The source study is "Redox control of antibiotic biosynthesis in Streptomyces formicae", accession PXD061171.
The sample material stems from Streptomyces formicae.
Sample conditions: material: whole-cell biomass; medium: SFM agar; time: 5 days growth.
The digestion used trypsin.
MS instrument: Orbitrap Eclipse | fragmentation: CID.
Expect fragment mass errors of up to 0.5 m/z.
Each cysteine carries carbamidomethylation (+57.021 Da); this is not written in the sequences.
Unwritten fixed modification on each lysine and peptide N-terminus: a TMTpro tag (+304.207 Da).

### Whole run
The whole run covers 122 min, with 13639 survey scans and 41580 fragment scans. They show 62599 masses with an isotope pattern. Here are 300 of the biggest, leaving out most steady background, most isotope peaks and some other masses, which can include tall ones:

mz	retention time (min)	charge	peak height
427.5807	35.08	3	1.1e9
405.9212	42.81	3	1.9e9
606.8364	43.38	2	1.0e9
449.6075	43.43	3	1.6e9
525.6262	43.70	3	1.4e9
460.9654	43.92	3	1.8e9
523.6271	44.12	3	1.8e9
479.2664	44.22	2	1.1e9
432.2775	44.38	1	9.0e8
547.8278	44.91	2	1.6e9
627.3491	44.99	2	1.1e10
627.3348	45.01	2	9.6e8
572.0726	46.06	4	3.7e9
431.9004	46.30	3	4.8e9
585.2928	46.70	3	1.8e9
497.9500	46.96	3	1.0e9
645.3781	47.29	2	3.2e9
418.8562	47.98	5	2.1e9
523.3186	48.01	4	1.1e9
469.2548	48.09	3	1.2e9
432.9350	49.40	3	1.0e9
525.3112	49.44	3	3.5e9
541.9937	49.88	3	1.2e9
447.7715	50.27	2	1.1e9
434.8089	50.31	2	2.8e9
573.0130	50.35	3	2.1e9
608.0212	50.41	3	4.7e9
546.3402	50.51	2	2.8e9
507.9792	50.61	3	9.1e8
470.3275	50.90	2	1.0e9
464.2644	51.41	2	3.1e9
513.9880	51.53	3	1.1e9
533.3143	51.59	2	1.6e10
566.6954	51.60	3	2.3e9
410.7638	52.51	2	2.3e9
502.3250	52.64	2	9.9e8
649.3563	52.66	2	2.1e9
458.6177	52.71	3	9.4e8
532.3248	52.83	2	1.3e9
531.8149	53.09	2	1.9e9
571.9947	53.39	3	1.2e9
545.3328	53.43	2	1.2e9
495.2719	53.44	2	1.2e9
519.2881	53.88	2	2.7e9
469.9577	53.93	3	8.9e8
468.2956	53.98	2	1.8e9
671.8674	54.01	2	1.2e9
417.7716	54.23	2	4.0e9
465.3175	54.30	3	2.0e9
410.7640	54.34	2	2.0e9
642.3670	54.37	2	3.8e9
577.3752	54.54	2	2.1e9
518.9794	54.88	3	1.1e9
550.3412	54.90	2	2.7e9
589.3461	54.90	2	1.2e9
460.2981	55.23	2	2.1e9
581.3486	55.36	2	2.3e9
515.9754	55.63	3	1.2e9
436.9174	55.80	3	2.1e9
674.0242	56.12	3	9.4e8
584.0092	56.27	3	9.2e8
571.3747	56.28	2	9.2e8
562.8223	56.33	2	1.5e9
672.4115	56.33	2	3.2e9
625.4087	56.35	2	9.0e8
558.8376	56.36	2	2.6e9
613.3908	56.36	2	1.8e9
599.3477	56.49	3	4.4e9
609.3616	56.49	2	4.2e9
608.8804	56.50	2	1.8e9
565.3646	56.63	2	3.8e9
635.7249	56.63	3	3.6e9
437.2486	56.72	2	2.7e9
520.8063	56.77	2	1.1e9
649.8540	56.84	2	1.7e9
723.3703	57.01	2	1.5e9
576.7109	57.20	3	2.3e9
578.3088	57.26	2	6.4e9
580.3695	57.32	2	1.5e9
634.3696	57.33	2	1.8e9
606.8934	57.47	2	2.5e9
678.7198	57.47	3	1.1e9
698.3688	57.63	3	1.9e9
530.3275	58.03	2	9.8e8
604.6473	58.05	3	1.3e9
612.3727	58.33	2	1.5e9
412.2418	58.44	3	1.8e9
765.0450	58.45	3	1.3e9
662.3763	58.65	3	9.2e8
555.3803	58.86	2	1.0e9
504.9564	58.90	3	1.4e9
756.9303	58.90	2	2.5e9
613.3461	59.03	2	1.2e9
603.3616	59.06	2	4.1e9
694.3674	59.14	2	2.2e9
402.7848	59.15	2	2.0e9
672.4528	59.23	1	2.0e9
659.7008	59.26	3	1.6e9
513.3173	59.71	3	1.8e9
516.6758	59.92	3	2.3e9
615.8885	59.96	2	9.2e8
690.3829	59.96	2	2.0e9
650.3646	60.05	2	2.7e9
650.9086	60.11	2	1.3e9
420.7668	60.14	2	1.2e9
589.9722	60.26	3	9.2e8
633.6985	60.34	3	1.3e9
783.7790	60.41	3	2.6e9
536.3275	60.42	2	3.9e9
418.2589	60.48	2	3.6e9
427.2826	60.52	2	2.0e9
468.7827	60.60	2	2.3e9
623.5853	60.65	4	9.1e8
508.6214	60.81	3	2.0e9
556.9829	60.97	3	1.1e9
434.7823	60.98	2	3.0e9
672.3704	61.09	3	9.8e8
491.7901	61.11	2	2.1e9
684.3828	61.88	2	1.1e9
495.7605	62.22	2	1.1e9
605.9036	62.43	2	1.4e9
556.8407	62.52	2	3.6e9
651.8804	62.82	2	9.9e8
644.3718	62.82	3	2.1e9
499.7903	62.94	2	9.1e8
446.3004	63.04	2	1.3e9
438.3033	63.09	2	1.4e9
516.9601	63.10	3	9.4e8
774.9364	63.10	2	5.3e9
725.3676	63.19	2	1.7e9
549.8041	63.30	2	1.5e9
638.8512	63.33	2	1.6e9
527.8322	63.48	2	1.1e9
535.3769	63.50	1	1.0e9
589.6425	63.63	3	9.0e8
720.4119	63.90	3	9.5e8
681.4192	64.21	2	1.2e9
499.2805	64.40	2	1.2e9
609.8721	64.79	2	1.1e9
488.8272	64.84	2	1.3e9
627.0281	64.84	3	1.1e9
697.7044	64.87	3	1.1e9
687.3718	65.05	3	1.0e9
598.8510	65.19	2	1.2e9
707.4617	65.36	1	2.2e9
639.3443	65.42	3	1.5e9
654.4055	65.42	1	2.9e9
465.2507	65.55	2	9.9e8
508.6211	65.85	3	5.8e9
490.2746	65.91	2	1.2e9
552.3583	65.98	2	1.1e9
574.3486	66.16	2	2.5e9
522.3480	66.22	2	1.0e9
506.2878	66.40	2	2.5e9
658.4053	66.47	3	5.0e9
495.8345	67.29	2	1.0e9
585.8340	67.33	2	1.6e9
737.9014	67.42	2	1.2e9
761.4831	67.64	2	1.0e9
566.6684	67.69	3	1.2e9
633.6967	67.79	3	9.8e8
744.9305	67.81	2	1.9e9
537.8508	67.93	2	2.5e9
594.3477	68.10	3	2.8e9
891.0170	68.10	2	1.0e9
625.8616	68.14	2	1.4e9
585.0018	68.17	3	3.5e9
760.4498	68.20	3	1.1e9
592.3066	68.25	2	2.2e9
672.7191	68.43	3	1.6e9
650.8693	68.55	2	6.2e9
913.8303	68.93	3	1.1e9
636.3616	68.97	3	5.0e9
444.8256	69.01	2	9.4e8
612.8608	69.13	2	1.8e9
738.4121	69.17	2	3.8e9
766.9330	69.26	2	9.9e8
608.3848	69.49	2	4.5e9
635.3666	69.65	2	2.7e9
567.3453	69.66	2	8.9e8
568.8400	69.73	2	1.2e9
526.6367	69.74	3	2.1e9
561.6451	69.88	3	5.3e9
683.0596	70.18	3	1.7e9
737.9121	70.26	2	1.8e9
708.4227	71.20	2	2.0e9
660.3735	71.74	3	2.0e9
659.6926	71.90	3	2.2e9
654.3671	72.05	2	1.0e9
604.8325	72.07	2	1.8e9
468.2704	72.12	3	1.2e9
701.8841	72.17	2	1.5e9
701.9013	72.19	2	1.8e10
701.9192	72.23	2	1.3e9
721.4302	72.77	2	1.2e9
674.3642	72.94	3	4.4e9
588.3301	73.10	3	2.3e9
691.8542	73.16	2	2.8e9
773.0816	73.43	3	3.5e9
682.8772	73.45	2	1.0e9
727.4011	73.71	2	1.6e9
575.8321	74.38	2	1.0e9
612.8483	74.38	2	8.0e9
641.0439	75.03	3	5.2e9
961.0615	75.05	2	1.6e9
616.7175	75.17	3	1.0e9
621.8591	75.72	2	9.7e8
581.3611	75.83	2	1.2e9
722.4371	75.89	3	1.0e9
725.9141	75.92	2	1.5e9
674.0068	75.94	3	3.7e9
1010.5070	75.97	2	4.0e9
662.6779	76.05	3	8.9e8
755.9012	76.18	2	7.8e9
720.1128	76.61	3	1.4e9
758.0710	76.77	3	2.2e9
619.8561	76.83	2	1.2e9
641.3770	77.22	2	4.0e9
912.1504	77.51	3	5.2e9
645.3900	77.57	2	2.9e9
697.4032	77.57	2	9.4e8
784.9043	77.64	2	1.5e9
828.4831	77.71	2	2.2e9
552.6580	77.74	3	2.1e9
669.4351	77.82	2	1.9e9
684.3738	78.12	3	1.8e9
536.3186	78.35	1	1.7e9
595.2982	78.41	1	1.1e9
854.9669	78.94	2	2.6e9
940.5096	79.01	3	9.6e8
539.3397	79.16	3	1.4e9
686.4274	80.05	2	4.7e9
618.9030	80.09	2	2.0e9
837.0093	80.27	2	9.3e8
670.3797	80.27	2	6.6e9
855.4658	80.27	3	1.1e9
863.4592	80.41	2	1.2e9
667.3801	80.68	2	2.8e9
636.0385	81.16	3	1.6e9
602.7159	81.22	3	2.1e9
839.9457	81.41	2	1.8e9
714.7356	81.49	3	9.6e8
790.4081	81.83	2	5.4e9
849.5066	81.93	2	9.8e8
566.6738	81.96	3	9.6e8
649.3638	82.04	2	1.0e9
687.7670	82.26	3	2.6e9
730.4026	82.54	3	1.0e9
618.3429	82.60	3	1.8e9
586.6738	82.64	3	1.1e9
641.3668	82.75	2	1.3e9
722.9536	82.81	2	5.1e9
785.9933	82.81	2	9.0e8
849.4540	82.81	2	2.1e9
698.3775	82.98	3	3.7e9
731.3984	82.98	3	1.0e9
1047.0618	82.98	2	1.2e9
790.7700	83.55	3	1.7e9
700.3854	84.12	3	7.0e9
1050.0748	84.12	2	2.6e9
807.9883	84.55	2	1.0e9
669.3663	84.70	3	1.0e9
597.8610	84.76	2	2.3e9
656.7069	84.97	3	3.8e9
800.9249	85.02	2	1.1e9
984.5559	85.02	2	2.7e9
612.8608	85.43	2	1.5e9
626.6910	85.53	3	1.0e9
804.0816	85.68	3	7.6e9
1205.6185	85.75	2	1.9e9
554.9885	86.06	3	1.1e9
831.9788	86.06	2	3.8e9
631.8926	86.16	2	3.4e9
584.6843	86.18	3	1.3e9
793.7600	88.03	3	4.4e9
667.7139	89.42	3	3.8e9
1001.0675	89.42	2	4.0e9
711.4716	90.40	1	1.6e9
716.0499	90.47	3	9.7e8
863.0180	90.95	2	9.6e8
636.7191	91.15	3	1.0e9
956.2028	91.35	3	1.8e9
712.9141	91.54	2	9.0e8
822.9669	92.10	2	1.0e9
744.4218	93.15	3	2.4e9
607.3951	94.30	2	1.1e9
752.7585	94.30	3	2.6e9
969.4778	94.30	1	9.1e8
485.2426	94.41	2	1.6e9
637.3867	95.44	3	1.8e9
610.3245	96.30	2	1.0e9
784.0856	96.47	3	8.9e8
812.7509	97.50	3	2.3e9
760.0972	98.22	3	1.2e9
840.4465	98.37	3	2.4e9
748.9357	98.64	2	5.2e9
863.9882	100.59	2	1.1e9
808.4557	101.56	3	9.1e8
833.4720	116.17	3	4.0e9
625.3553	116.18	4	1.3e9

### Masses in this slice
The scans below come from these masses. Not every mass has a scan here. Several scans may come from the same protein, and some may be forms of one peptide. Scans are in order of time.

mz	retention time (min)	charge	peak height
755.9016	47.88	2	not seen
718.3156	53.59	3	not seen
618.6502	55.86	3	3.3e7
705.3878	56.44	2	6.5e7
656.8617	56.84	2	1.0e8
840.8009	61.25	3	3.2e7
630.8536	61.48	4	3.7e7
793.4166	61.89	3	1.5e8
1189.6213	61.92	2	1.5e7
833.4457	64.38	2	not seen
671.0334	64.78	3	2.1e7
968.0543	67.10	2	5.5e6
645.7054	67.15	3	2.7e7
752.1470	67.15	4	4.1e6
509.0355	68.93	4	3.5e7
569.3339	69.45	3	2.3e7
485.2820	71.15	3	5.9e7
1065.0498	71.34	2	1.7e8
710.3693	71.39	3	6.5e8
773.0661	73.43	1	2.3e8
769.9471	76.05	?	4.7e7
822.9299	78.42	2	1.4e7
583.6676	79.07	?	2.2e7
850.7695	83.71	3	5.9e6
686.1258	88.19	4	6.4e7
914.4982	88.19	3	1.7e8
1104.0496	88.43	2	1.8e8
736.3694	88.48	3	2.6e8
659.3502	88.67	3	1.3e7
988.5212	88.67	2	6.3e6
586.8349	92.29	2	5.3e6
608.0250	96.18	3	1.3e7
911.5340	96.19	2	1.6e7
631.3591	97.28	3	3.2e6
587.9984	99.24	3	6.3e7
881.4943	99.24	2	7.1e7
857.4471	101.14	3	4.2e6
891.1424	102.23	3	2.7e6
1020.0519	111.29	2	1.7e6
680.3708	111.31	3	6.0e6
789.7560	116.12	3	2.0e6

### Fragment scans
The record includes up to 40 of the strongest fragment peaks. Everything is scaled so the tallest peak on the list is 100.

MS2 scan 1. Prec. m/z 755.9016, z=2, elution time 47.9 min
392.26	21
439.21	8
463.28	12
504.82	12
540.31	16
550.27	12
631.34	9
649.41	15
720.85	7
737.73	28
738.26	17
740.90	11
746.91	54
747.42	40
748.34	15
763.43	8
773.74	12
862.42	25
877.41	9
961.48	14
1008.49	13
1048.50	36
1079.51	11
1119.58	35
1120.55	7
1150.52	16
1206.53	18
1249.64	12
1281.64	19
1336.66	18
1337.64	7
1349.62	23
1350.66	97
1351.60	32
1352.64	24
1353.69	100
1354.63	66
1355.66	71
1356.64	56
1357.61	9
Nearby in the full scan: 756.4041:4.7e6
Leading candidate: SASVNGGMAAVSR (confidence 0.99)
From: Uncharacterized protein (KY5_0722c, A0A291Q1W8)
Labelled peaks: 746.91 is parent-H2O++, 1048.50 is y11, 1119.58 is y12, 862.42 is y9, 392.26 is b1, 1336.66 is b12, 1150.52 is b10, 649.41 is b4, 748.34 is y8, 961.48 is y10, 1008.49 is b8, 463.28 is b2, 550.27 is b3, 1249.64 is b11, 1079.51 is b9, 877.41 is b7, 631.34 is b4-H2O, 763.43 is b5, 439.21 is b7++, 1120.55 is y12 iso1, 1337.64 is b12 iso1

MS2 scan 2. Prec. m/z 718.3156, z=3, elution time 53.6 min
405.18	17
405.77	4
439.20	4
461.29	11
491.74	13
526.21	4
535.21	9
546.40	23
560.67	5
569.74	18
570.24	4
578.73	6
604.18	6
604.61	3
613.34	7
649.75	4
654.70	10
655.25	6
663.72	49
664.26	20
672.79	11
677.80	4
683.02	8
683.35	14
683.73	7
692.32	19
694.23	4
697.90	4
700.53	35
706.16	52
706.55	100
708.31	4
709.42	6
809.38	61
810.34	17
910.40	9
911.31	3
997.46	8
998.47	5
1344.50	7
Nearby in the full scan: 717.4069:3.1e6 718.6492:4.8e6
Leading candidate: WGCCGGSSSTPGSETYR (confidence 0.90)
From: Zinc carboxypeptidase (KY5_5133c, A0A291QEK4)
Labelled peaks: 809.38 is y7, 663.72 is b10-H2O++, 569.74 is b8-H2O++, 810.34 is y7 iso1, 405.18 is y7++, 491.74 is b6++, 672.79 is b10++, 910.40 is y8, 535.21 is b7++, 997.46 is y9, 1344.50 is b10, 613.34 is b9-H2O++, 655.25 is y5, 578.73 is b8++, 998.47 is y9 iso1, 694.23 is y6-H2O, 708.31 is b3, 439.20 is y3, 911.31 is y8 iso1

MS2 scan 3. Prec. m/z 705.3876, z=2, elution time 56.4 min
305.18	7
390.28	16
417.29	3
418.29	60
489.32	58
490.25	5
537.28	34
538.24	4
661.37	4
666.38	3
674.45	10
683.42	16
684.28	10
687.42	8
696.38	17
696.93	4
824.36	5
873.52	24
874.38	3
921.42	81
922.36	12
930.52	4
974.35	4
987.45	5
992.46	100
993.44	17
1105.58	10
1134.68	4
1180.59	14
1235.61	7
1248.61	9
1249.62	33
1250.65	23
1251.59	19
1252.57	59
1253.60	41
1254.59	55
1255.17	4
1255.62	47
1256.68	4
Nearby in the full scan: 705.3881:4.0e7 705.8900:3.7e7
Leading candidate: IAPGTEGGFTR (confidence 0.99)
From: Aconitate hydratase (KY5_6133, A0A291QHG3)
Labelled peaks: 992.46 is y10, 921.42 is y9, 418.29 is b1, 489.32 is b2, 537.28 is y5, 873.52 is b6, 696.38 is parent-H2O++, 993.44 is y10 iso1, 390.28 is a1, 922.36 is y9 iso1, 1235.61 is b10, 824.36 is y8, 490.25 is b2 iso1, 987.45 is b8, 930.52 is b7, 538.24 is y5 iso1, 974.35 is y10-H2O, 1134.68 is b9, 874.38 is b6 iso1, 666.38 is y6

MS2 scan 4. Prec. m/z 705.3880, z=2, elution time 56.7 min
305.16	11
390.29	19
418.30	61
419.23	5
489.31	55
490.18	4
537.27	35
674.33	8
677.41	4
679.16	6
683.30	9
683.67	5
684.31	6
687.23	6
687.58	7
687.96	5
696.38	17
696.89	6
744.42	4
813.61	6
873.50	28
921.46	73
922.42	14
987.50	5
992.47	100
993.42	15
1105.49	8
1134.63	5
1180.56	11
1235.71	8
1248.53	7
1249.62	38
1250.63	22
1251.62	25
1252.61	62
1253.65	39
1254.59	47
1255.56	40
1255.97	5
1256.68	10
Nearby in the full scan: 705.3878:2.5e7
The same precursor as scan 3 and at about the same time. Shared peaks include that scan's b2, b6, b8, b9, b10, y5, y9 and y10.
Leading candidate: IAPGTEGGFTR (confidence 0.99)
From: Aconitate hydratase (KY5_6133, A0A291QHG3)
Labelled peaks: 992.47 is y10, 921.46 is y9, 418.30 is b1, 489.31 is b2, 537.27 is y5, 873.50 is b6, 390.29 is a1, 696.38 is parent-H2O++, 993.42 is y10 iso1, 922.42 is y9 iso1, 1235.71 is b10, 987.50 is b8, 1134.63 is b9, 419.23 is b1 iso1, 490.18 is b2 iso1, 744.42 is b5

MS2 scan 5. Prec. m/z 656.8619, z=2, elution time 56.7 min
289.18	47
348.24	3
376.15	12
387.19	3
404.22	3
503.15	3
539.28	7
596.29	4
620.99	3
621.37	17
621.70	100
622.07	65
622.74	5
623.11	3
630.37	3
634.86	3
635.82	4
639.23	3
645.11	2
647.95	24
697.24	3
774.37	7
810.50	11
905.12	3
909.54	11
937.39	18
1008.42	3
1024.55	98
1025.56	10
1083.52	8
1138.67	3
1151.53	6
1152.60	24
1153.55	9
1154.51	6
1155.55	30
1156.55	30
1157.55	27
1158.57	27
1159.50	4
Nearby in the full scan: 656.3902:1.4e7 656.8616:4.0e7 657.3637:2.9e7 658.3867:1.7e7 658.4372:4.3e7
Leading candidate: AYGTLVDGGR (confidence 0.99)
From: Phosphoglycolate phosphatase protein (KY5_3000c, A0A291Q8Y1)
Labelled peaks: 1024.55 is b7, 289.18 is y3, 647.95 is parent-H2O++, 937.39 is y9, 376.15 is b1, 810.50 is b5, 909.54 is b6, 1025.56 is b7 iso1, 539.28 is b2, 774.37 is y8, 596.29 is b3, 503.15 is y5, 387.19 is y4-NH3, 348.24 is a1, 697.24 is b4, 1138.67 is b9, 404.22 is y4

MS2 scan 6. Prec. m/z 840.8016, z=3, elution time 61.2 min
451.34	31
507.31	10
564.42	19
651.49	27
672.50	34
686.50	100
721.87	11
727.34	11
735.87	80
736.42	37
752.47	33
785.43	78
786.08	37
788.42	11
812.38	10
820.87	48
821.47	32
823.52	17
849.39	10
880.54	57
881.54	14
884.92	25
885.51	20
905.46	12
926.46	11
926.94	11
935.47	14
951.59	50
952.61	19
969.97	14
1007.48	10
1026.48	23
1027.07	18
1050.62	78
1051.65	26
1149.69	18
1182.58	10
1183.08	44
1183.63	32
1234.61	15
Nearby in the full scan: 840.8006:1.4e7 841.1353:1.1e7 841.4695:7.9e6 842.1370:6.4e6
Leading candidate: SDGEIVTNNHVVAGATSIK (confidence 0.99)
From: Putative protease (KY5_3795, A0A291QBH1)
Labelled peaks: 686.50 is b10++, 735.87 is b11++, 1050.62 is y8, 785.43 is b12++, 880.54 is y6, 951.59 is y7, 820.87 is b13++, 752.47 is y4, 451.34 is y1, 651.49 is y3, 1051.65 is y8 iso1, 884.92 is b15++, 952.61 is y7 iso1, 564.42 is y2, 1149.69 is y9, 823.52 is y5, 1234.61 is b9, 881.54 is y6 iso1, 935.47 is b16++, 969.97 is b17-H2O++ or y16-H2O++, 905.46 is b6, 788.42 is b5-H2O, 926.46 is b16-H2O++, 727.34 is b11-NH3++ or b11-H2O++, 507.31 is b2, 1007.48 is y17++, 812.38 is b13-NH3++ or b13-H2O++

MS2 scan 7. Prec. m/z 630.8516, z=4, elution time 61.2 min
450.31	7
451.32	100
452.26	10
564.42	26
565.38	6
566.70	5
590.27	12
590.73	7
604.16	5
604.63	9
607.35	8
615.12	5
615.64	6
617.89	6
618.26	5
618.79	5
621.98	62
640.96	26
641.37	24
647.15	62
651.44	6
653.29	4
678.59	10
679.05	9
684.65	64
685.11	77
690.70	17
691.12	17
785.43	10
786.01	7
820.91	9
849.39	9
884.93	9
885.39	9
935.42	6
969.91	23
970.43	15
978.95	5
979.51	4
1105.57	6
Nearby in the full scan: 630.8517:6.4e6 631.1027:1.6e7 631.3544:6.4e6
The same neutral mass as scan 6, in a different charge state and at about the same time. Recurring here: that scan's b12++, b13++, b15++, b16++, y1, y2 and y3.
Leading candidate: SDGEIVTNNHVVAGATSIK (confidence 0.90)
From: Putative protease (KY5_3795, A0A291QBH1)
Labelled peaks: 451.32 is y1, 564.42 is y2, 969.91 is b17-H2O++ or y16-H2O++, 452.26 is y1 iso1, 785.43 is b12++, 884.93 is b15++, 820.91 is b13++, 617.89 is b9++, 651.44 is y3, 935.42 is b16++, 565.38 is y2 iso1, 653.29 is y16+++

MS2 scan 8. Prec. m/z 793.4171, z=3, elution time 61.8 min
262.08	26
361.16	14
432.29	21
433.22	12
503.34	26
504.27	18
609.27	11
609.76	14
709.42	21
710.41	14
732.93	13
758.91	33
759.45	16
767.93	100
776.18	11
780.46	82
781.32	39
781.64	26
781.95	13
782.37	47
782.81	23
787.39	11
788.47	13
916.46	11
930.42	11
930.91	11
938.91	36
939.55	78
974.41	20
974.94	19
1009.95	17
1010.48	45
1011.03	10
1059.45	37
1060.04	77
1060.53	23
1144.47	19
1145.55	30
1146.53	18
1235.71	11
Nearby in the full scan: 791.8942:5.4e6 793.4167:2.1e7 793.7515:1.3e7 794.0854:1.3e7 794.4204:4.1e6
Leading candidate: YQIAPNGSVNNEGNIAAVSR (confidence 0.90)
From: Uncharacterized protein (KY5_0722c, A0A291Q1W8)
Labelled peaks: 780.46 is b4, 781.32 is b4 iso1, 1059.45 is b18++, 938.91 is b15++, 262.08 is y2, 503.34 is y5, 709.42 is b3, 432.29 is y4, 974.41 is b16++ or b6-NH3, 1144.47 is y11, 1009.95 is b17++, 361.16 is y3, 916.46 is y9, 787.39 is y8

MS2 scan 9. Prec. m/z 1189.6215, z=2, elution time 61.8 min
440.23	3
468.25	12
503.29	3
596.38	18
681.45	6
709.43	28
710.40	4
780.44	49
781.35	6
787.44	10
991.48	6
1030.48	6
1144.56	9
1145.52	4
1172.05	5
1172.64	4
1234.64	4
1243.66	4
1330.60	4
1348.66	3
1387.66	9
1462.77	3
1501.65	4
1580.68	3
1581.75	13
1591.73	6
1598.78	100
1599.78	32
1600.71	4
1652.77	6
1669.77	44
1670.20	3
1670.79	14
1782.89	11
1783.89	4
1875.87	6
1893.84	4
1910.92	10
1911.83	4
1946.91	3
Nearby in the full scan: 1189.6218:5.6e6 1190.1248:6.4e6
The same neutral mass as scan 8, in a different charge state and at about the same time. Shared peaks include scan 8's b3, b4, y5, y8 and y11.
Leading candidate: YQIAPNGSVNNEGNIAAVSR (confidence 0.99)
From: Uncharacterized protein (KY5_0722c, A0A291Q1W8)
Labelled peaks: 1598.78 is y16, 780.44 is b4, 1669.77 is y17, 1599.78 is y16 iso1, 709.43 is b3, 596.38 is b2, 1581.75 is y16-NH3, 468.25 is b1, 1782.89 is y18, 1910.92 is y19, 787.44 is y8, 1144.56 is y11, 1387.66 is y14, 1591.73 is b12, 681.45 is a3, 1652.77 is y17-NH3, 1875.87 is b15, 781.35 is b4 iso1, 991.48 is b6, 1243.66 is y12, 1234.64 is b9, 1911.83 is y19 iso1, 1783.89 is y18 iso1, 1501.65 is y15, 710.40 is b3 iso1, 1145.52 is y11 iso1, 1893.84 is y19-NH3, 1348.66 is b10, 440.23 is a1, 1946.91 is b16, 503.29 is y5, 1580.68 is y16-H2O, 1462.77 is b11

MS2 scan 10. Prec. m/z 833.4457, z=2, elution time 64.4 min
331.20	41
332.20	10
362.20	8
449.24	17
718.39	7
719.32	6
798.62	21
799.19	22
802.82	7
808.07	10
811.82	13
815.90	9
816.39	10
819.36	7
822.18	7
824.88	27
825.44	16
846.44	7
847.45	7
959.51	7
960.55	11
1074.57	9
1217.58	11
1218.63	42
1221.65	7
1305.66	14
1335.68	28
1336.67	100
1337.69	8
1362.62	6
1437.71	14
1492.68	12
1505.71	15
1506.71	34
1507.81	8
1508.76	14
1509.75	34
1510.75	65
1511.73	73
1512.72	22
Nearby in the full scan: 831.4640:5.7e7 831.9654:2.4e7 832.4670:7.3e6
Leading candidate: GSPTAQINFDGVR (confidence 0.85)
From: Butyryl-CoA dehydrogenase (KY5_1171c, A0A291Q396)
Labelled peaks: 331.20 is y3, 1335.68 is b10, 449.24 is b2, 1217.58 is y11, 362.20 is b1, 718.39 is b5, 846.44 is b6, 959.51 is b7

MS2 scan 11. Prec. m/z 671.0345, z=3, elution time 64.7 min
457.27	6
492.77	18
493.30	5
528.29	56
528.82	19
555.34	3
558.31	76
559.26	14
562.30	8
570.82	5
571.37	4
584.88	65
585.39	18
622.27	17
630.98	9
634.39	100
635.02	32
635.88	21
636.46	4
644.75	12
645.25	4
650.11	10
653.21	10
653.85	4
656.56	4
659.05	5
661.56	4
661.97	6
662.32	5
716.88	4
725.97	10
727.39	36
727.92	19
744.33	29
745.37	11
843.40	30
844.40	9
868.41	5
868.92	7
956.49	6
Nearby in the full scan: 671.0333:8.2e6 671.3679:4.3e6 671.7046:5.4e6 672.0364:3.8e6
Leading candidate: HAESLAAAIVADPGQTR (confidence 0.99)
From: TetR-family transcriptional regulator (KY5_3377c, A0A291QA98)
Labelled peaks: 634.39 is b10++, 558.31 is y5, 584.88 is b9++, 528.29 is b8++, 727.39 is b12++, 843.40 is y8, 744.33 is y7, 492.77 is b7++, 559.26 is y5 iso1, 745.37 is y7 iso1, 844.40 is y8 iso1, 956.49 is y9, 457.27 is b6++, 868.41 is b15++

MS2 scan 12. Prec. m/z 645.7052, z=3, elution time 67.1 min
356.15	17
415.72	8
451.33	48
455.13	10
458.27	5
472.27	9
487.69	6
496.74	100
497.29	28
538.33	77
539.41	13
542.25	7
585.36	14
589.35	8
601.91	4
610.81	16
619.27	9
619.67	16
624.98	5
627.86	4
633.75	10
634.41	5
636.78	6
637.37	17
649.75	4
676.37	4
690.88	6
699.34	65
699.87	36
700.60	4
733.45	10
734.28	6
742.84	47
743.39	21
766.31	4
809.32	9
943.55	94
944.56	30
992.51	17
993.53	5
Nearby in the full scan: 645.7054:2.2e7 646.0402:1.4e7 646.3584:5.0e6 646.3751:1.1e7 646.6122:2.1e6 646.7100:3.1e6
Leading candidate: IGNSGPLPEEVSK (confidence 0.99)
From: Aconitate hydratase (KY5_6133, A0A291QHG3)
Labelled peaks: 496.74 is y6++, 943.55 is b7, 538.33 is y2, 699.34 is b11++, 451.33 is y1, 742.84 is b12++, 944.56 is b7 iso1, 637.37 is y3, 992.51 is y6, 585.36 is b9++, 539.41 is y2 iso1, 733.45 is b5, 472.27 is b7++, 589.35 is b3, 415.72 is b6++, 993.53 is y6 iso1, 766.31 is y4, 601.91 is y8++, 649.75 is b10++, 676.37 is b4

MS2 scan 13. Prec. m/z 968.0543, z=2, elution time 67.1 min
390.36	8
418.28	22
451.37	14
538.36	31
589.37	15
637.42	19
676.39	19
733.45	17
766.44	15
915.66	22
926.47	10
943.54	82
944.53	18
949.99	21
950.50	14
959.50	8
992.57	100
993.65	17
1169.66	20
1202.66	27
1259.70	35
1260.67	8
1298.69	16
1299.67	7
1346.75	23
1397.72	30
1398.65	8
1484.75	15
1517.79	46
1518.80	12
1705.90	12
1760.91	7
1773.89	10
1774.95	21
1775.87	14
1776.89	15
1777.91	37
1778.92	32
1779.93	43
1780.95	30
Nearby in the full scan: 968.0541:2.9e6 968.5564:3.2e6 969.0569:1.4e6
The same neutral mass as scan 12, at another charge and at about the same time. The peaks in common include scan 12's b4, b5, b7, y1, y2, y3, y4 and y6.
Leading candidate: IGNSGPLPEEVSK (confidence 0.99)
From: Aconitate hydratase (KY5_6133, A0A291QHG3)
Labelled peaks: 992.57 is y6, 943.54 is b7, 1517.79 is y12, 1259.70 is y9, 538.36 is y2, 1397.72 is b11, 1202.66 is y8, 1346.75 is y10, 418.28 is b1, 1169.66 is b9, 676.39 is b4, 637.42 is y3, 944.53 is b7 iso1, 733.45 is b5, 993.65 is y6 iso1, 1298.69 is b10, 589.37 is b3, 1484.75 is b12, 766.44 is y4, 451.37 is y1, 1518.80 is y12 iso1, 926.47 is b7-NH3, 390.36 is a1, 1398.65 is b11 iso1, 1260.67 is y9 iso1, 1299.67 is b10 iso1

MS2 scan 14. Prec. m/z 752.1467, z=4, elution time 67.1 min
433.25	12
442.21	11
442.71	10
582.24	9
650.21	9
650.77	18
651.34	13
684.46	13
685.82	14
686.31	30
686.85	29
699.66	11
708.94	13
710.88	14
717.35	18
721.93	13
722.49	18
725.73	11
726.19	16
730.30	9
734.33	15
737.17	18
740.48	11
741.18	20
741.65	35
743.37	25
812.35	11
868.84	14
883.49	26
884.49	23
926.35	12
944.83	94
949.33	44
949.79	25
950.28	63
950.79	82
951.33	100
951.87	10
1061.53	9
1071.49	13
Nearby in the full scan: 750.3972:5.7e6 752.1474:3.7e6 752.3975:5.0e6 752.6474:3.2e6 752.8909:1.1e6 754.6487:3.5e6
Leading candidate: no confident match

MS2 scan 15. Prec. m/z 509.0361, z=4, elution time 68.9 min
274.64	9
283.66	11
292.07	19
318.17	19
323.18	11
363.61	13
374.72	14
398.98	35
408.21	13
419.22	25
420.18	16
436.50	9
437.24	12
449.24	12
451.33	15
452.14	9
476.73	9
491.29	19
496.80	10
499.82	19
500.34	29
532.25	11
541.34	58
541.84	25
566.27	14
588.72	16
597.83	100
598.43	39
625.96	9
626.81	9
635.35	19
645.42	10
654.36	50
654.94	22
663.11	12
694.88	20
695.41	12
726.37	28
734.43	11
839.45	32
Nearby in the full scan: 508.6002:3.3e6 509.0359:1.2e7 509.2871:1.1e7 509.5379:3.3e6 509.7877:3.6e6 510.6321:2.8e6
Leading candidate: NFCIIAHIDHGK (confidence 0.99)
From: Elongation factor 4 (lepA, A0A291Q854)
Labelled peaks: 597.83 is y8++, 541.34 is y7++, 654.36 is y9++, 398.98 is y8+++, 839.45 is b4, 726.37 is b3, 419.22 is b1, 694.88 is b9++, 491.29 is y2-NH3, 451.33 is y1, 566.27 is b2, 323.18 is y3++, 734.43 is y10++, 645.42 is y3

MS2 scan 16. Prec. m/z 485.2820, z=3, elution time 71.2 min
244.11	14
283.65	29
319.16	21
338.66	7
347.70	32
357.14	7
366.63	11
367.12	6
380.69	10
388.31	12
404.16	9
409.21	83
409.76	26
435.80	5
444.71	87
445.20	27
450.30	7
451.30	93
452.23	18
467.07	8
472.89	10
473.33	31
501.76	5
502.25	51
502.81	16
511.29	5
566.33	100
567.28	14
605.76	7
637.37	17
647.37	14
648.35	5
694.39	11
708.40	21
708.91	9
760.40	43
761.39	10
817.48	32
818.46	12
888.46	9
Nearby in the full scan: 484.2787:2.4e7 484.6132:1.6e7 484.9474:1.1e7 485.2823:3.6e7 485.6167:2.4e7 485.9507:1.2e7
Leading candidate: EIFHGDK (confidence 0.30)
From: Cell envelope-associated transcriptional attenuator LytR-CpsA-Psr (KY5_2869, A0A291Q8S1), if the peptide is right
Labelled peaks: 566.33 is y2, 451.30 is y1, 444.71 is b5++, 502.25 is b6++, 760.40 is y4, 347.70 is b3++, 283.65 is y2++, 452.23 is y1 iso1, 567.28 is y2 iso1, 694.39 is b3, 761.39 is y4 iso1, 380.69 is y4++, 888.46 is b5, 435.80 is b5-H2O++, 501.76 is y6-H2O++, 511.29 is y6++

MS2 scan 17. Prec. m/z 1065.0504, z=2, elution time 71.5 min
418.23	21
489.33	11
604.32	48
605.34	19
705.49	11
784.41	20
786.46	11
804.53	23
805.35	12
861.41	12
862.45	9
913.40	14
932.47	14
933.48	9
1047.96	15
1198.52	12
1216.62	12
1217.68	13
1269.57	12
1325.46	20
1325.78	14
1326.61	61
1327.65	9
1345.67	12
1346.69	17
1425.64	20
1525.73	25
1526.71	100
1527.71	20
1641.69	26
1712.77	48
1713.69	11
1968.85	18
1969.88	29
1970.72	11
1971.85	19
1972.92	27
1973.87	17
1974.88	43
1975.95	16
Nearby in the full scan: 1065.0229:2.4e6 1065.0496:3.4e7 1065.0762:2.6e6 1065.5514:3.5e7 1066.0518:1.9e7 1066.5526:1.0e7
Leading candidate: LADTVGAQGVEFNGAYGR (confidence 0.99)
From: Peptidase (KY5_7578c, A0A291QM55)
Labelled peaks: 604.32 is b3, 1525.73 is y15, 804.53 is b5, 418.23 is b1, 1325.46 is y13, 784.41 is y7, 605.34 is b3 iso1, 932.47 is b7, 913.40 is y8, 1216.62 is b10, 861.41 is b6, 1198.52 is b10-H2O, 1345.67 is b11, 805.35 is b5 iso1, 705.49 is b4, 489.33 is b2, 786.46 is b5-H2O, 933.48 is b7 iso1, 862.45 is b6 iso1

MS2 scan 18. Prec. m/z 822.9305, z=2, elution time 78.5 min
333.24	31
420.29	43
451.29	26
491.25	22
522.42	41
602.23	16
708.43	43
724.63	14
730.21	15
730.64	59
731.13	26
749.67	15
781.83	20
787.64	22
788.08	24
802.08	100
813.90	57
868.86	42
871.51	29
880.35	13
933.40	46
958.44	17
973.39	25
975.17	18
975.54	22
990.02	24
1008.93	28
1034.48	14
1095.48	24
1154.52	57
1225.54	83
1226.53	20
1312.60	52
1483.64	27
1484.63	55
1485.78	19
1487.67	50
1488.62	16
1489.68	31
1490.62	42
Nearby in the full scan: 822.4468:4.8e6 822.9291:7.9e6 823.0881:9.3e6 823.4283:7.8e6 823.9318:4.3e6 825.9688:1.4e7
Leading candidate: DAPVSFIYDASR (confidence 0.99)
From: Aconitate hydratase (KY5_6133, A0A291QHG3)
Labelled peaks: 1225.54 is y11, 813.90 is parent-H2O++, 1154.52 is y10, 1312.60 is b9, 420.29 is b1, 333.24 is y3, 871.51 is y7, 491.25 is b2, 1226.53 is y11 iso1, 958.44 is y8, 1034.48 is b7, 724.63 is y6

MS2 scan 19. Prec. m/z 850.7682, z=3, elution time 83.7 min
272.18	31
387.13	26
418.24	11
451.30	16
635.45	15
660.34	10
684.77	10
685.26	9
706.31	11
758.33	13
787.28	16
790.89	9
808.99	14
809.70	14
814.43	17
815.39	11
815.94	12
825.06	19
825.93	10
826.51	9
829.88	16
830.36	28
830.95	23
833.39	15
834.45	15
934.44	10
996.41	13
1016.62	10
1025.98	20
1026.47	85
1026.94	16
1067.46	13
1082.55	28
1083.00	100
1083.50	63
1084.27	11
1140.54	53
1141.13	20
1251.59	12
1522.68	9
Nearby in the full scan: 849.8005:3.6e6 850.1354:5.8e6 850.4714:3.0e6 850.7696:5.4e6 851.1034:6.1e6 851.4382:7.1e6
Leading candidate: LAGIVQEGCAQGEFTNALDPR (confidence 0.90)
From: Transcriptional regulator, TetR family (KY5_0851, A0A291Q2B6)
Labelled peaks: 1083.00 is b18++, 1026.47 is b17++, 1140.54 is b19++, 272.18 is y2, 387.13 is y3, 809.70 is b13++, 758.33 is b5, 1067.46 is y20++, 418.24 is b1, 685.26 is y6

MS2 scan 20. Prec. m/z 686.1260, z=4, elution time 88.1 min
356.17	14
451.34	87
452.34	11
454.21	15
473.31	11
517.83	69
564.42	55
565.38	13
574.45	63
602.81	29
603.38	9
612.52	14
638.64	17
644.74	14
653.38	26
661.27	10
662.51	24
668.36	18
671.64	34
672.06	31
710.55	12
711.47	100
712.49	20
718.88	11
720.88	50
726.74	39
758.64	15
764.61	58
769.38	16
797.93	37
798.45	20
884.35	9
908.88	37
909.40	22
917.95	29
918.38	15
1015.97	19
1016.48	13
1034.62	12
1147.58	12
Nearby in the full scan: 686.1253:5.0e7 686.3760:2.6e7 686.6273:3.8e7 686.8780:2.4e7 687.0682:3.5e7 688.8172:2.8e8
Leading candidate: VDITTEALGTDQDGNPVFLK (confidence 0.90)
From: Aconitate hydratase (KY5_6133, A0A291QHG3)
Labelled peaks: 711.47 is y3, 451.34 is y1, 564.42 is y2, 797.93 is y12++, 908.88 is b15-H2O++, 917.95 is b15++, 653.38 is b10++, 712.49 is y3 iso1, 1015.97 is b17++, 769.38 is y11++, 454.21 is y5++, 356.17 is y3++, 565.38 is y2 iso1, 1034.62 is b7, 1147.58 is b8, 718.88 is y10++, 452.34 is y1 iso1

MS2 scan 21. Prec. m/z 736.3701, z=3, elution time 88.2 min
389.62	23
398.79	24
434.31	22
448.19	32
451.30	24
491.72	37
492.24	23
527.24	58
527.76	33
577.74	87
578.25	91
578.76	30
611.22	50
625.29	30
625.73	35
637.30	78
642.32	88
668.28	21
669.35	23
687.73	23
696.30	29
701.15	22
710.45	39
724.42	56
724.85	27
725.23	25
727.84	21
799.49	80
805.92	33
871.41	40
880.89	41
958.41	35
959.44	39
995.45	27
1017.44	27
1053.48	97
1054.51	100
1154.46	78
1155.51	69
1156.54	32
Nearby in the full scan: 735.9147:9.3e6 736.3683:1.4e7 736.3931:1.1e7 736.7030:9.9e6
Against scan 18, the neutral mass is about 562.24 Da heavier. The peaks in common include that scan's y6, y7, y8 and y10. Moved by the same mass: scan 18's b2 to 1053.48 (b7 here).
Leading candidate: DFTQADAPVSFIYDASR (confidence 0.90)
From: Aconitate hydratase (KY5_6133, A0A291QHG3)
Labelled peaks: 1053.48 is b7, 578.25 is y10++, 1154.46 is y10, 1155.51 is y10 iso1, 724.42 is y6, 611.22 is y5, 880.89 is b13++, 871.41 is y7, 958.41 is y8, 625.73 is b9++, 448.19 is y4, 1017.44 is b16++, 398.79 is b4++, 434.31 is b5++, 668.28 is b3

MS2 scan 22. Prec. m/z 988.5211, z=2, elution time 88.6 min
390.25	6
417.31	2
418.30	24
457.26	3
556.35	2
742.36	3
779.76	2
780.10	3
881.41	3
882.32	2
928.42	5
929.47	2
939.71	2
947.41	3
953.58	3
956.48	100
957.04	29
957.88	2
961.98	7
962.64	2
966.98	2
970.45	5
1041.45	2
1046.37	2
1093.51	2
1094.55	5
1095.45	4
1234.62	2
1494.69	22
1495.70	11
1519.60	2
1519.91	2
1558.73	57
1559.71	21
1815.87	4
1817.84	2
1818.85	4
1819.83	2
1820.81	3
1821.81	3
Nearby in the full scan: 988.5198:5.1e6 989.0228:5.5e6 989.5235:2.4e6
Leading candidate: IPGSM[Oxidation]EIWWVGPQR (confidence 0.90)
From: Uncharacterized protein (KY5_0722c, A0A291Q1W8)
Labelled peaks: 1558.73 is y13, 418.30 is b1, 1559.71 is y13 iso1, 390.25 is a1, 928.42 is y7, 457.26 is y4, 780.10 is y13++, 742.36 is y6, 1234.62 is b8, 1041.45 is y8, 556.35 is y5, 929.47 is y7 iso1

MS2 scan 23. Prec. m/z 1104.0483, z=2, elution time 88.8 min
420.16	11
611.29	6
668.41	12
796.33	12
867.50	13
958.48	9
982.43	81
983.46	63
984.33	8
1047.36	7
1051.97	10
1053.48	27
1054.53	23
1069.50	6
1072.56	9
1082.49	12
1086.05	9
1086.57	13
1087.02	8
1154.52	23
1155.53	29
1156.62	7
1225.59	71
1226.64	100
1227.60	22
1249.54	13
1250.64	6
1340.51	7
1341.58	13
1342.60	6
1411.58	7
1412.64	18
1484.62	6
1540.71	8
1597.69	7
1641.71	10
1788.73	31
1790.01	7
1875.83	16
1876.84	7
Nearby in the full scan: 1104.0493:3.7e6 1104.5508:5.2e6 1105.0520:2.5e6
Same neutral mass as scan 21, at another charge. Shared peaks include scan 21's b3, b7, y5, y8 and y10.
Leading candidate: DFTQADAPVSFIYDASR (confidence 0.99)
From: Aconitate hydratase (KY5_6133, A0A291QHG3)
Labelled peaks: 982.43 is b6, 1225.59 is y11, 983.46 is b6 iso1, 1053.48 is b7, 1154.52 is y10, 867.50 is b5, 1249.54 is b9, 796.33 is b4, 668.41 is b3, 420.16 is b1, 958.48 is y8, 1340.51 is y12, 1411.58 is y13, 1250.64 is b9 iso1, 611.29 is y5

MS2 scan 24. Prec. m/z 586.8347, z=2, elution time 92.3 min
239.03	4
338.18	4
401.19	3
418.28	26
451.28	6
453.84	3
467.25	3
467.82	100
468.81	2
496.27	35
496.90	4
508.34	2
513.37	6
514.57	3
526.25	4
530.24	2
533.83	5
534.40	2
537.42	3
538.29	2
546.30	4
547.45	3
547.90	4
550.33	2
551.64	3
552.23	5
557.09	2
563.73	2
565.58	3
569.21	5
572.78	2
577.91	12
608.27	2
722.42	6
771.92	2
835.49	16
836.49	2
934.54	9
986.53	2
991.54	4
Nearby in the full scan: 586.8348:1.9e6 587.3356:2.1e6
Leading candidate: VGFNLVGY (confidence 0.99)
From: Aconitate hydratase (KY5_6133, A0A291QHG3)
Labelled peaks: 835.49 is b5, 577.91 is parent-H2O++, 934.54 is b6, 451.28 is y4, 722.42 is b4, 239.03 is y2, 338.18 is y3, 991.54 is b7, 836.49 is b5 iso1

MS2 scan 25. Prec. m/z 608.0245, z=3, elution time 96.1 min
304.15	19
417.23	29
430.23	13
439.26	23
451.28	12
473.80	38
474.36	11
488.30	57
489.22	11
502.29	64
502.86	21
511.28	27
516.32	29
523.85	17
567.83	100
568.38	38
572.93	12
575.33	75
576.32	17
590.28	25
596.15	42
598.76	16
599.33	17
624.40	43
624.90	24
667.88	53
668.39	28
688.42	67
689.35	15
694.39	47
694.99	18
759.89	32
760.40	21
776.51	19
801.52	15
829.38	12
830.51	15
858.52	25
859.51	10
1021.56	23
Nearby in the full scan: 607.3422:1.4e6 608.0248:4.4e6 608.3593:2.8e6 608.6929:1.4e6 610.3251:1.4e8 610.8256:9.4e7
Leading candidate: LTGTVTSGIISALER (confidence 0.99)
From: Putative protease (KY5_3795, A0A291QBH1)
Labelled peaks: 567.83 is b9++, 575.33 is y5, 688.42 is y6, 502.29 is b8-H2O++, 488.30 is y4, 667.88 is b11++, 759.89 is b13++, 417.23 is y3, 511.28 is b8++, 858.52 is y8, 1021.56 is b8, 304.15 is y2, 776.51 is b5, 523.85 is y10++, 801.52 is y7, 689.35 is y6 iso1, 430.23 is y8++, 489.22 is y4 iso1

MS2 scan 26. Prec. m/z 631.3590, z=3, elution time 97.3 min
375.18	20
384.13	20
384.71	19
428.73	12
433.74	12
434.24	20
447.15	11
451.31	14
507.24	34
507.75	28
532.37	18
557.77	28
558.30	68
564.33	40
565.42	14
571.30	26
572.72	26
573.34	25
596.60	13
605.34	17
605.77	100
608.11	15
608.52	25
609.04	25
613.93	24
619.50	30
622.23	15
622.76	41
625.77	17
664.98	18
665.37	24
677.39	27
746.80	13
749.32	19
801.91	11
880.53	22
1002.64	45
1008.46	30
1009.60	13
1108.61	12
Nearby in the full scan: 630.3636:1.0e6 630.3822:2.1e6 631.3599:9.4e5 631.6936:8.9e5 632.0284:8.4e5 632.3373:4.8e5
Leading candidate: EHLTVEMALYLLR (confidence 0.99)
From: Zinc carboxypeptidase (KY5_5133c, A0A291QEK4)
Labelled peaks: 564.33 is y4, 507.24 is b6++, 1008.46 is y8, 677.39 is y5, 571.30 is b2, 572.72 is b7++, 608.52 is b8++, 434.24 is b1, 375.18 is y6++, 664.98 is b9++, 605.34 is y10++, 565.42 is y4 iso1, 1009.60 is y8 iso1

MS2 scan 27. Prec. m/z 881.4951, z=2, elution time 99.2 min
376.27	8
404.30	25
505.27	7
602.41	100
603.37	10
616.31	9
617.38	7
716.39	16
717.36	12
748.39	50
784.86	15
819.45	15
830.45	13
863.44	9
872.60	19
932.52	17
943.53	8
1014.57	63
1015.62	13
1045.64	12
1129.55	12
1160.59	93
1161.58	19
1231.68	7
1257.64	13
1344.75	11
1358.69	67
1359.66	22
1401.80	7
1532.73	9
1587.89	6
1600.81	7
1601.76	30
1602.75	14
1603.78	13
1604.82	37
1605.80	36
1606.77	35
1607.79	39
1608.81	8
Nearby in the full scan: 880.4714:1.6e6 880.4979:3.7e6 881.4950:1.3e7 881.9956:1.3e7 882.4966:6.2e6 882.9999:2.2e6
Leading candidate: VTQDAILDALGWR (confidence 0.99)
From: Phosphoglycolate phosphatase protein (KY5_3000c, A0A291Q8Y1)
Labelled peaks: 602.41 is y5, 1160.59 is b8, 1358.69 is y12, 1014.57 is y9, 748.39 is b4, 404.30 is b1, 1359.66 is y12 iso1, 872.60 is parent-H2O++, 1161.58 is b8 iso1, 932.52 is b6, 819.45 is b5, 830.45 is y7, 1015.62 is y9 iso1, 1257.64 is y11, 1129.55 is y10, 717.36 is y6, 1045.64 is b7, 1344.75 is b10, 603.37 is y5 iso1, 616.31 is b3-NH3, 376.27 is a1, 943.53 is y8, 1231.68 is b9, 1401.80 is b11, 505.27 is b2, 1587.89 is b12

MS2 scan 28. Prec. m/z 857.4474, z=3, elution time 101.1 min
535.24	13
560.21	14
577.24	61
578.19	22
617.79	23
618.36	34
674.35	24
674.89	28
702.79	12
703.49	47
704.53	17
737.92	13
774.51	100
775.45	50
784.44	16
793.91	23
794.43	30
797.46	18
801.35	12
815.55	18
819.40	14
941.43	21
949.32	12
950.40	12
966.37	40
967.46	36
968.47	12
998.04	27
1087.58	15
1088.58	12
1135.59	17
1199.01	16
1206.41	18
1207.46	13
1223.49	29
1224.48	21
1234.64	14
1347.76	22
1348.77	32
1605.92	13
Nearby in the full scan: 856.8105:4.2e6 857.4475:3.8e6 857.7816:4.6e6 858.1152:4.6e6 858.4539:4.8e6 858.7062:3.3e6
Leading candidate: ATILAPSEFIGSIM[Oxidation]ELCQNR (confidence 0.90)
From: Elongation factor 4 (lepA, A0A291Q854)
Labelled peaks: 774.51 is b5, 577.24 is y4, 775.45 is b5 iso1, 703.49 is b4, 966.37 is y7, 1223.49 is y10, 674.89 is b10++, 998.04 is b16++, 793.91 is b13-H2O++, 617.79 is b9++, 578.19 is y4 iso1, 1347.76 is b10, 1224.48 is y10 iso1, 704.53 is b4 iso1, 1199.01 is b19++, 1087.58 is b8, 819.40 is y6, 1234.64 is b9, 560.21 is y4-NH3, 1088.58 is b8 iso1, 801.35 is y6-H2O, 949.32 is y7-NH3, 702.79 is b11++

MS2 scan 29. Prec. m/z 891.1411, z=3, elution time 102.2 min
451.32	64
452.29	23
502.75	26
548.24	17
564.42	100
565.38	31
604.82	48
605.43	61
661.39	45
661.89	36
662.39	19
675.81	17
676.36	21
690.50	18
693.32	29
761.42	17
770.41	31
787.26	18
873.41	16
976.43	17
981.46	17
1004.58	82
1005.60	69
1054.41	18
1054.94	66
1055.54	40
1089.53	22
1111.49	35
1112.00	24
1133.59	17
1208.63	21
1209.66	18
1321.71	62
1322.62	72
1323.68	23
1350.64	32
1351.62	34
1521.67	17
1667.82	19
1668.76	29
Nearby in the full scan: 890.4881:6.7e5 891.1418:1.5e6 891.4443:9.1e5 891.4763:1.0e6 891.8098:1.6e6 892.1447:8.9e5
Leading candidate: FSEELANLIGCEPEDVLK (confidence 0.90)
From: Elongation factor 4 (lepA, A0A291Q854)
Labelled peaks: 564.42 is y2, 1004.58 is y6, 1054.94 is b16++, 451.32 is y1, 1321.71 is b9, 604.82 is b8++, 661.39 is b9++, 1111.49 is b17++, 1351.62 is y9 iso1, 1350.64 is y9, 565.38 is y2 iso1, 502.75 is y6++, 1208.63 is b8, 1667.82 is b12, 1209.66 is b8 iso1, 981.46 is b6, 548.24 is b7++, 675.81 is y9++, 1133.59 is y7

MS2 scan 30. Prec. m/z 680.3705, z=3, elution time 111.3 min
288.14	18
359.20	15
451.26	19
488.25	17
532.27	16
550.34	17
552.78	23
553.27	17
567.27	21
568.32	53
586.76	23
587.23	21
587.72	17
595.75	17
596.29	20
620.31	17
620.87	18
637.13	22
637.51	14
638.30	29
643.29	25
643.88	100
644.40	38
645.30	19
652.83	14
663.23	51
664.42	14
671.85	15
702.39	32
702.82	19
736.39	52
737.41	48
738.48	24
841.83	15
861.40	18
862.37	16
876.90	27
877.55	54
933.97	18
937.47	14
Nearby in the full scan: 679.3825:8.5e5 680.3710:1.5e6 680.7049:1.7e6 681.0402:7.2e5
Leading candidate: GALDAELESLVDYALR (confidence 0.90)
From: Tetratricopeptide repeat protein (KY5_5618c, A0A291QGJ7)
Labelled peaks: 736.39 is y6, 702.39 is b11++, 876.90 is b14++, 643.29 is b4-H2O or b10-H2O++, 552.78 is b8++, 637.13 is y5, 596.29 is b9++, 861.40 is b6, 288.14 is y2, 620.31 is y5-NH3, 359.20 is y3, 652.83 is b10++

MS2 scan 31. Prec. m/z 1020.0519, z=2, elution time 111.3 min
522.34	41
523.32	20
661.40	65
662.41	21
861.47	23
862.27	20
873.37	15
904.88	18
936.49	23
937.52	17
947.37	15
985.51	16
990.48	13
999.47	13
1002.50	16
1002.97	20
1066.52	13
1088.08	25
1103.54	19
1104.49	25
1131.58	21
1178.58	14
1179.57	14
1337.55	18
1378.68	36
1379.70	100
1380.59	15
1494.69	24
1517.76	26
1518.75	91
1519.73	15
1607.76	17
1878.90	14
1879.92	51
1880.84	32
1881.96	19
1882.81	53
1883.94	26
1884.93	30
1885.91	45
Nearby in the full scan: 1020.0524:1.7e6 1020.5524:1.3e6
Leading candidate: GALDAELESLVDYALR (confidence 0.90)
From: Tetratricopeptide repeat protein (KY5_5618c, A0A291QGJ7)
Labelled peaks: 661.40 is b4, 522.34 is y4, 1378.68 is y12, 1517.76 is b12, 861.47 is b6, 936.49 is y8, 662.41 is b4 iso1, 1103.54 is b8, 937.52 is y8 iso1, 1178.58 is y10

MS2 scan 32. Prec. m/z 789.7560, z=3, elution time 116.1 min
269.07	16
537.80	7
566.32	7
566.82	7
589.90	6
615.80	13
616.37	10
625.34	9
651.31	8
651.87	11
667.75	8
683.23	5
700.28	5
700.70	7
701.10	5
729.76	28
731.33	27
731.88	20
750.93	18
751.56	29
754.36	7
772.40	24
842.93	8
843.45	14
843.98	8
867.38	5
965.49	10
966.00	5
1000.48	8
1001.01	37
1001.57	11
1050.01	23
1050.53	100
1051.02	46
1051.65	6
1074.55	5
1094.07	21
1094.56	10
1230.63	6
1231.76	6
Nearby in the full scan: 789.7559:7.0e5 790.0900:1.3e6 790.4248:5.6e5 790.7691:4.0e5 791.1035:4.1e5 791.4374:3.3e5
Leading candidate: LGIAACAIGVAQAALDEAVSY (confidence 0.90)
From: Butyryl-CoA dehydrogenase (KY5_1171c, A0A291Q396)
Labelled peaks: 1050.53 is b19++, 1001.01 is b18++, 1094.07 is b20++, 750.93 is b13++, 269.07 is y2, 843.45 is b15++, 615.80 is b10++, 651.87 is b11++, 965.49 is b17++, 537.80 is b8++, 566.32 is b9++, 1230.63 is b10, 683.23 is y6, 1074.55 is b8, 867.38 is y8

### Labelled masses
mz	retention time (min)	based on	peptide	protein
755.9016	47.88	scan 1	SASVNGGMAAVSR	Uncharacterized protein (A0A291Q1W8)
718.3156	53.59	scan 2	WGCCGGSSSTPGSETYR	Zinc carboxypeptidase (A0A291QEK4)
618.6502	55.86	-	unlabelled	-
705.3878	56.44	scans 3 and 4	IAPGTEGGFTR	Aconitate hydratase (A0A291QHG3)
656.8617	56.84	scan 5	AYGTLVDGGR	Phosphoglycolate phosphatase protein (A0A291Q8Y1)
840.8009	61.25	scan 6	SDGEIVTNNHVVAGATSIK	Putative protease (A0A291QBH1)
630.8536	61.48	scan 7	SDGEIVTNNHVVAGATSIK	Putative protease (A0A291QBH1)
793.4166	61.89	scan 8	YQIAPNGSVNNEGNIAAVSR	Uncharacterized protein (A0A291Q1W8)
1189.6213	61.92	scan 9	YQIAPNGSVNNEGNIAAVSR	Uncharacterized protein (A0A291Q1W8)
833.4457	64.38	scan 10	GSPTAQINFDGVR	Butyryl-CoA dehydrogenase (A0A291Q396)
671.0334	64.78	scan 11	HAESLAAAIVADPGQTR	TetR-family transcriptional regulator (A0A291QA98)
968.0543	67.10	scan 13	IGNSGPLPEEVSK	Aconitate hydratase (A0A291QHG3)
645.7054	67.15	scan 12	IGNSGPLPEEVSK	Aconitate hydratase (A0A291QHG3)
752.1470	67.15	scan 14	unlabelled	-
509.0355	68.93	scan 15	NFCIIAHIDHGK	lepA
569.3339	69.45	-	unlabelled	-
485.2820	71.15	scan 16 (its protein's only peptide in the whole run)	EIFHGDK (only a guess)	Cell envelope-associated transcriptional attenuator LytR-CpsA-Psr (A0A291Q8S1), if the peptide is right (rests on one peptide)
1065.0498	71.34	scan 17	LADTVGAQGVEFNGAYGR	Peptidase (A0A291QM55)
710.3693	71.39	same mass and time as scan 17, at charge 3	LADTVGAQGVEFNGAYGR	Peptidase (A0A291QM55)
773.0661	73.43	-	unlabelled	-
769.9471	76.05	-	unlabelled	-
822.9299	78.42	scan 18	DAPVSFIYDASR	Aconitate hydratase (A0A291QHG3)
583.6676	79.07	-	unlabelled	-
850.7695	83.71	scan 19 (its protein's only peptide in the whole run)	LAGIVQEGCAQGEFTNALDPR	Transcriptional regulator, TetR family (A0A291Q2B6) (rests on one peptide)
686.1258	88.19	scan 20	VDITTEALGTDQDGNPVFLK	Aconitate hydratase (A0A291QHG3)
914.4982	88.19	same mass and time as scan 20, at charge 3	VDITTEALGTDQDGNPVFLK	Aconitate hydratase (A0A291QHG3)
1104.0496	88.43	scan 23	DFTQADAPVSFIYDASR	Aconitate hydratase (A0A291QHG3)
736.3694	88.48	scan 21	DFTQADAPVSFIYDASR	Aconitate hydratase (A0A291QHG3)
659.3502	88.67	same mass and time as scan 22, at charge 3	IPGSM[Oxidation]EIWWVGPQR	Uncharacterized protein (A0A291Q1W8)
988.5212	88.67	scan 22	IPGSM[Oxidation]EIWWVGPQR	Uncharacterized protein (A0A291Q1W8)
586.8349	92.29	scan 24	VGFNLVGY	Aconitate hydratase (A0A291QHG3)
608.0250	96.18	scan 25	LTGTVTSGIISALER	Putative protease (A0A291QBH1)
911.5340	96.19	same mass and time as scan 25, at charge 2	LTGTVTSGIISALER	Putative protease (A0A291QBH1)
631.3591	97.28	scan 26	EHLTVEMALYLLR	Zinc carboxypeptidase (A0A291QEK4)
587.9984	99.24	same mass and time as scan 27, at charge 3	VTQDAILDALGWR	Phosphoglycolate phosphatase protein (A0A291Q8Y1)
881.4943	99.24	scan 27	VTQDAILDALGWR	Phosphoglycolate phosphatase protein (A0A291Q8Y1)
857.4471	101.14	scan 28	ATILAPSEFIGSIM[Oxidation]ELCQNR	lepA
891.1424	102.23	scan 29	FSEELANLIGCEPEDVLK	lepA
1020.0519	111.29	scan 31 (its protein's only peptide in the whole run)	GALDAELESLVDYALR	Tetratricopeptide repeat protein (A0A291QGJ7) (rests on one peptide)
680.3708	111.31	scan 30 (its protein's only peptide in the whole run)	GALDAELESLVDYALR	Tetratricopeptide repeat protein (A0A291QGJ7) (rests on one peptide)
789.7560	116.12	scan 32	LGIAACAIGVAQAALDEAVSY	Butyryl-CoA dehydrogenase (A0A291Q396)

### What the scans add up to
- Scans 1, 8, 9 and 22: 3 peptides of Uncharacterized protein (KY5_0722c, A0A291Q1W8). These scans cover residues 106-125, 211-223 and 277-290 of its 363 residues.
- Scans 2 and 26: 2 peptides of Zinc carboxypeptidase (KY5_5133c, A0A291QEK4). These scans cover residues 190-202 and 270-286 of its 445 residues.
- Scans 3, 4, 12, 13, 18, 20, 21, 23 and 24: 6 peptides of Aconitate hydratase (KY5_6133, A0A291QHG3). These scans cover residues 502-509, 515-527, 576-595 and 741-768 of its 904 residues.
- Scans 5 and 27: 2 peptides of Phosphoglycolate phosphatase protein (KY5_3000c, A0A291Q8Y1). These scans cover residues 87-96 and 126-138 of its 234 residues.
- Scans 6, 7 and 25: 2 peptides of Putative protease (KY5_3795, A0A291QBH1). These scans cover residues 134-152 and 211-225 of its 339 residues.
- Scans 10 and 32: 2 peptides of Butyryl-CoA dehydrogenase (KY5_1171c, A0A291Q396). These scans cover residues 213-225 and 251-271 of its 390 residues.
- Scans 15, 28 and 29: 3 peptides of Elongation factor 4 (lepA, A0A291Q854). These scans cover residues 21-32, 162-179 and 424-443 of its 623 residues.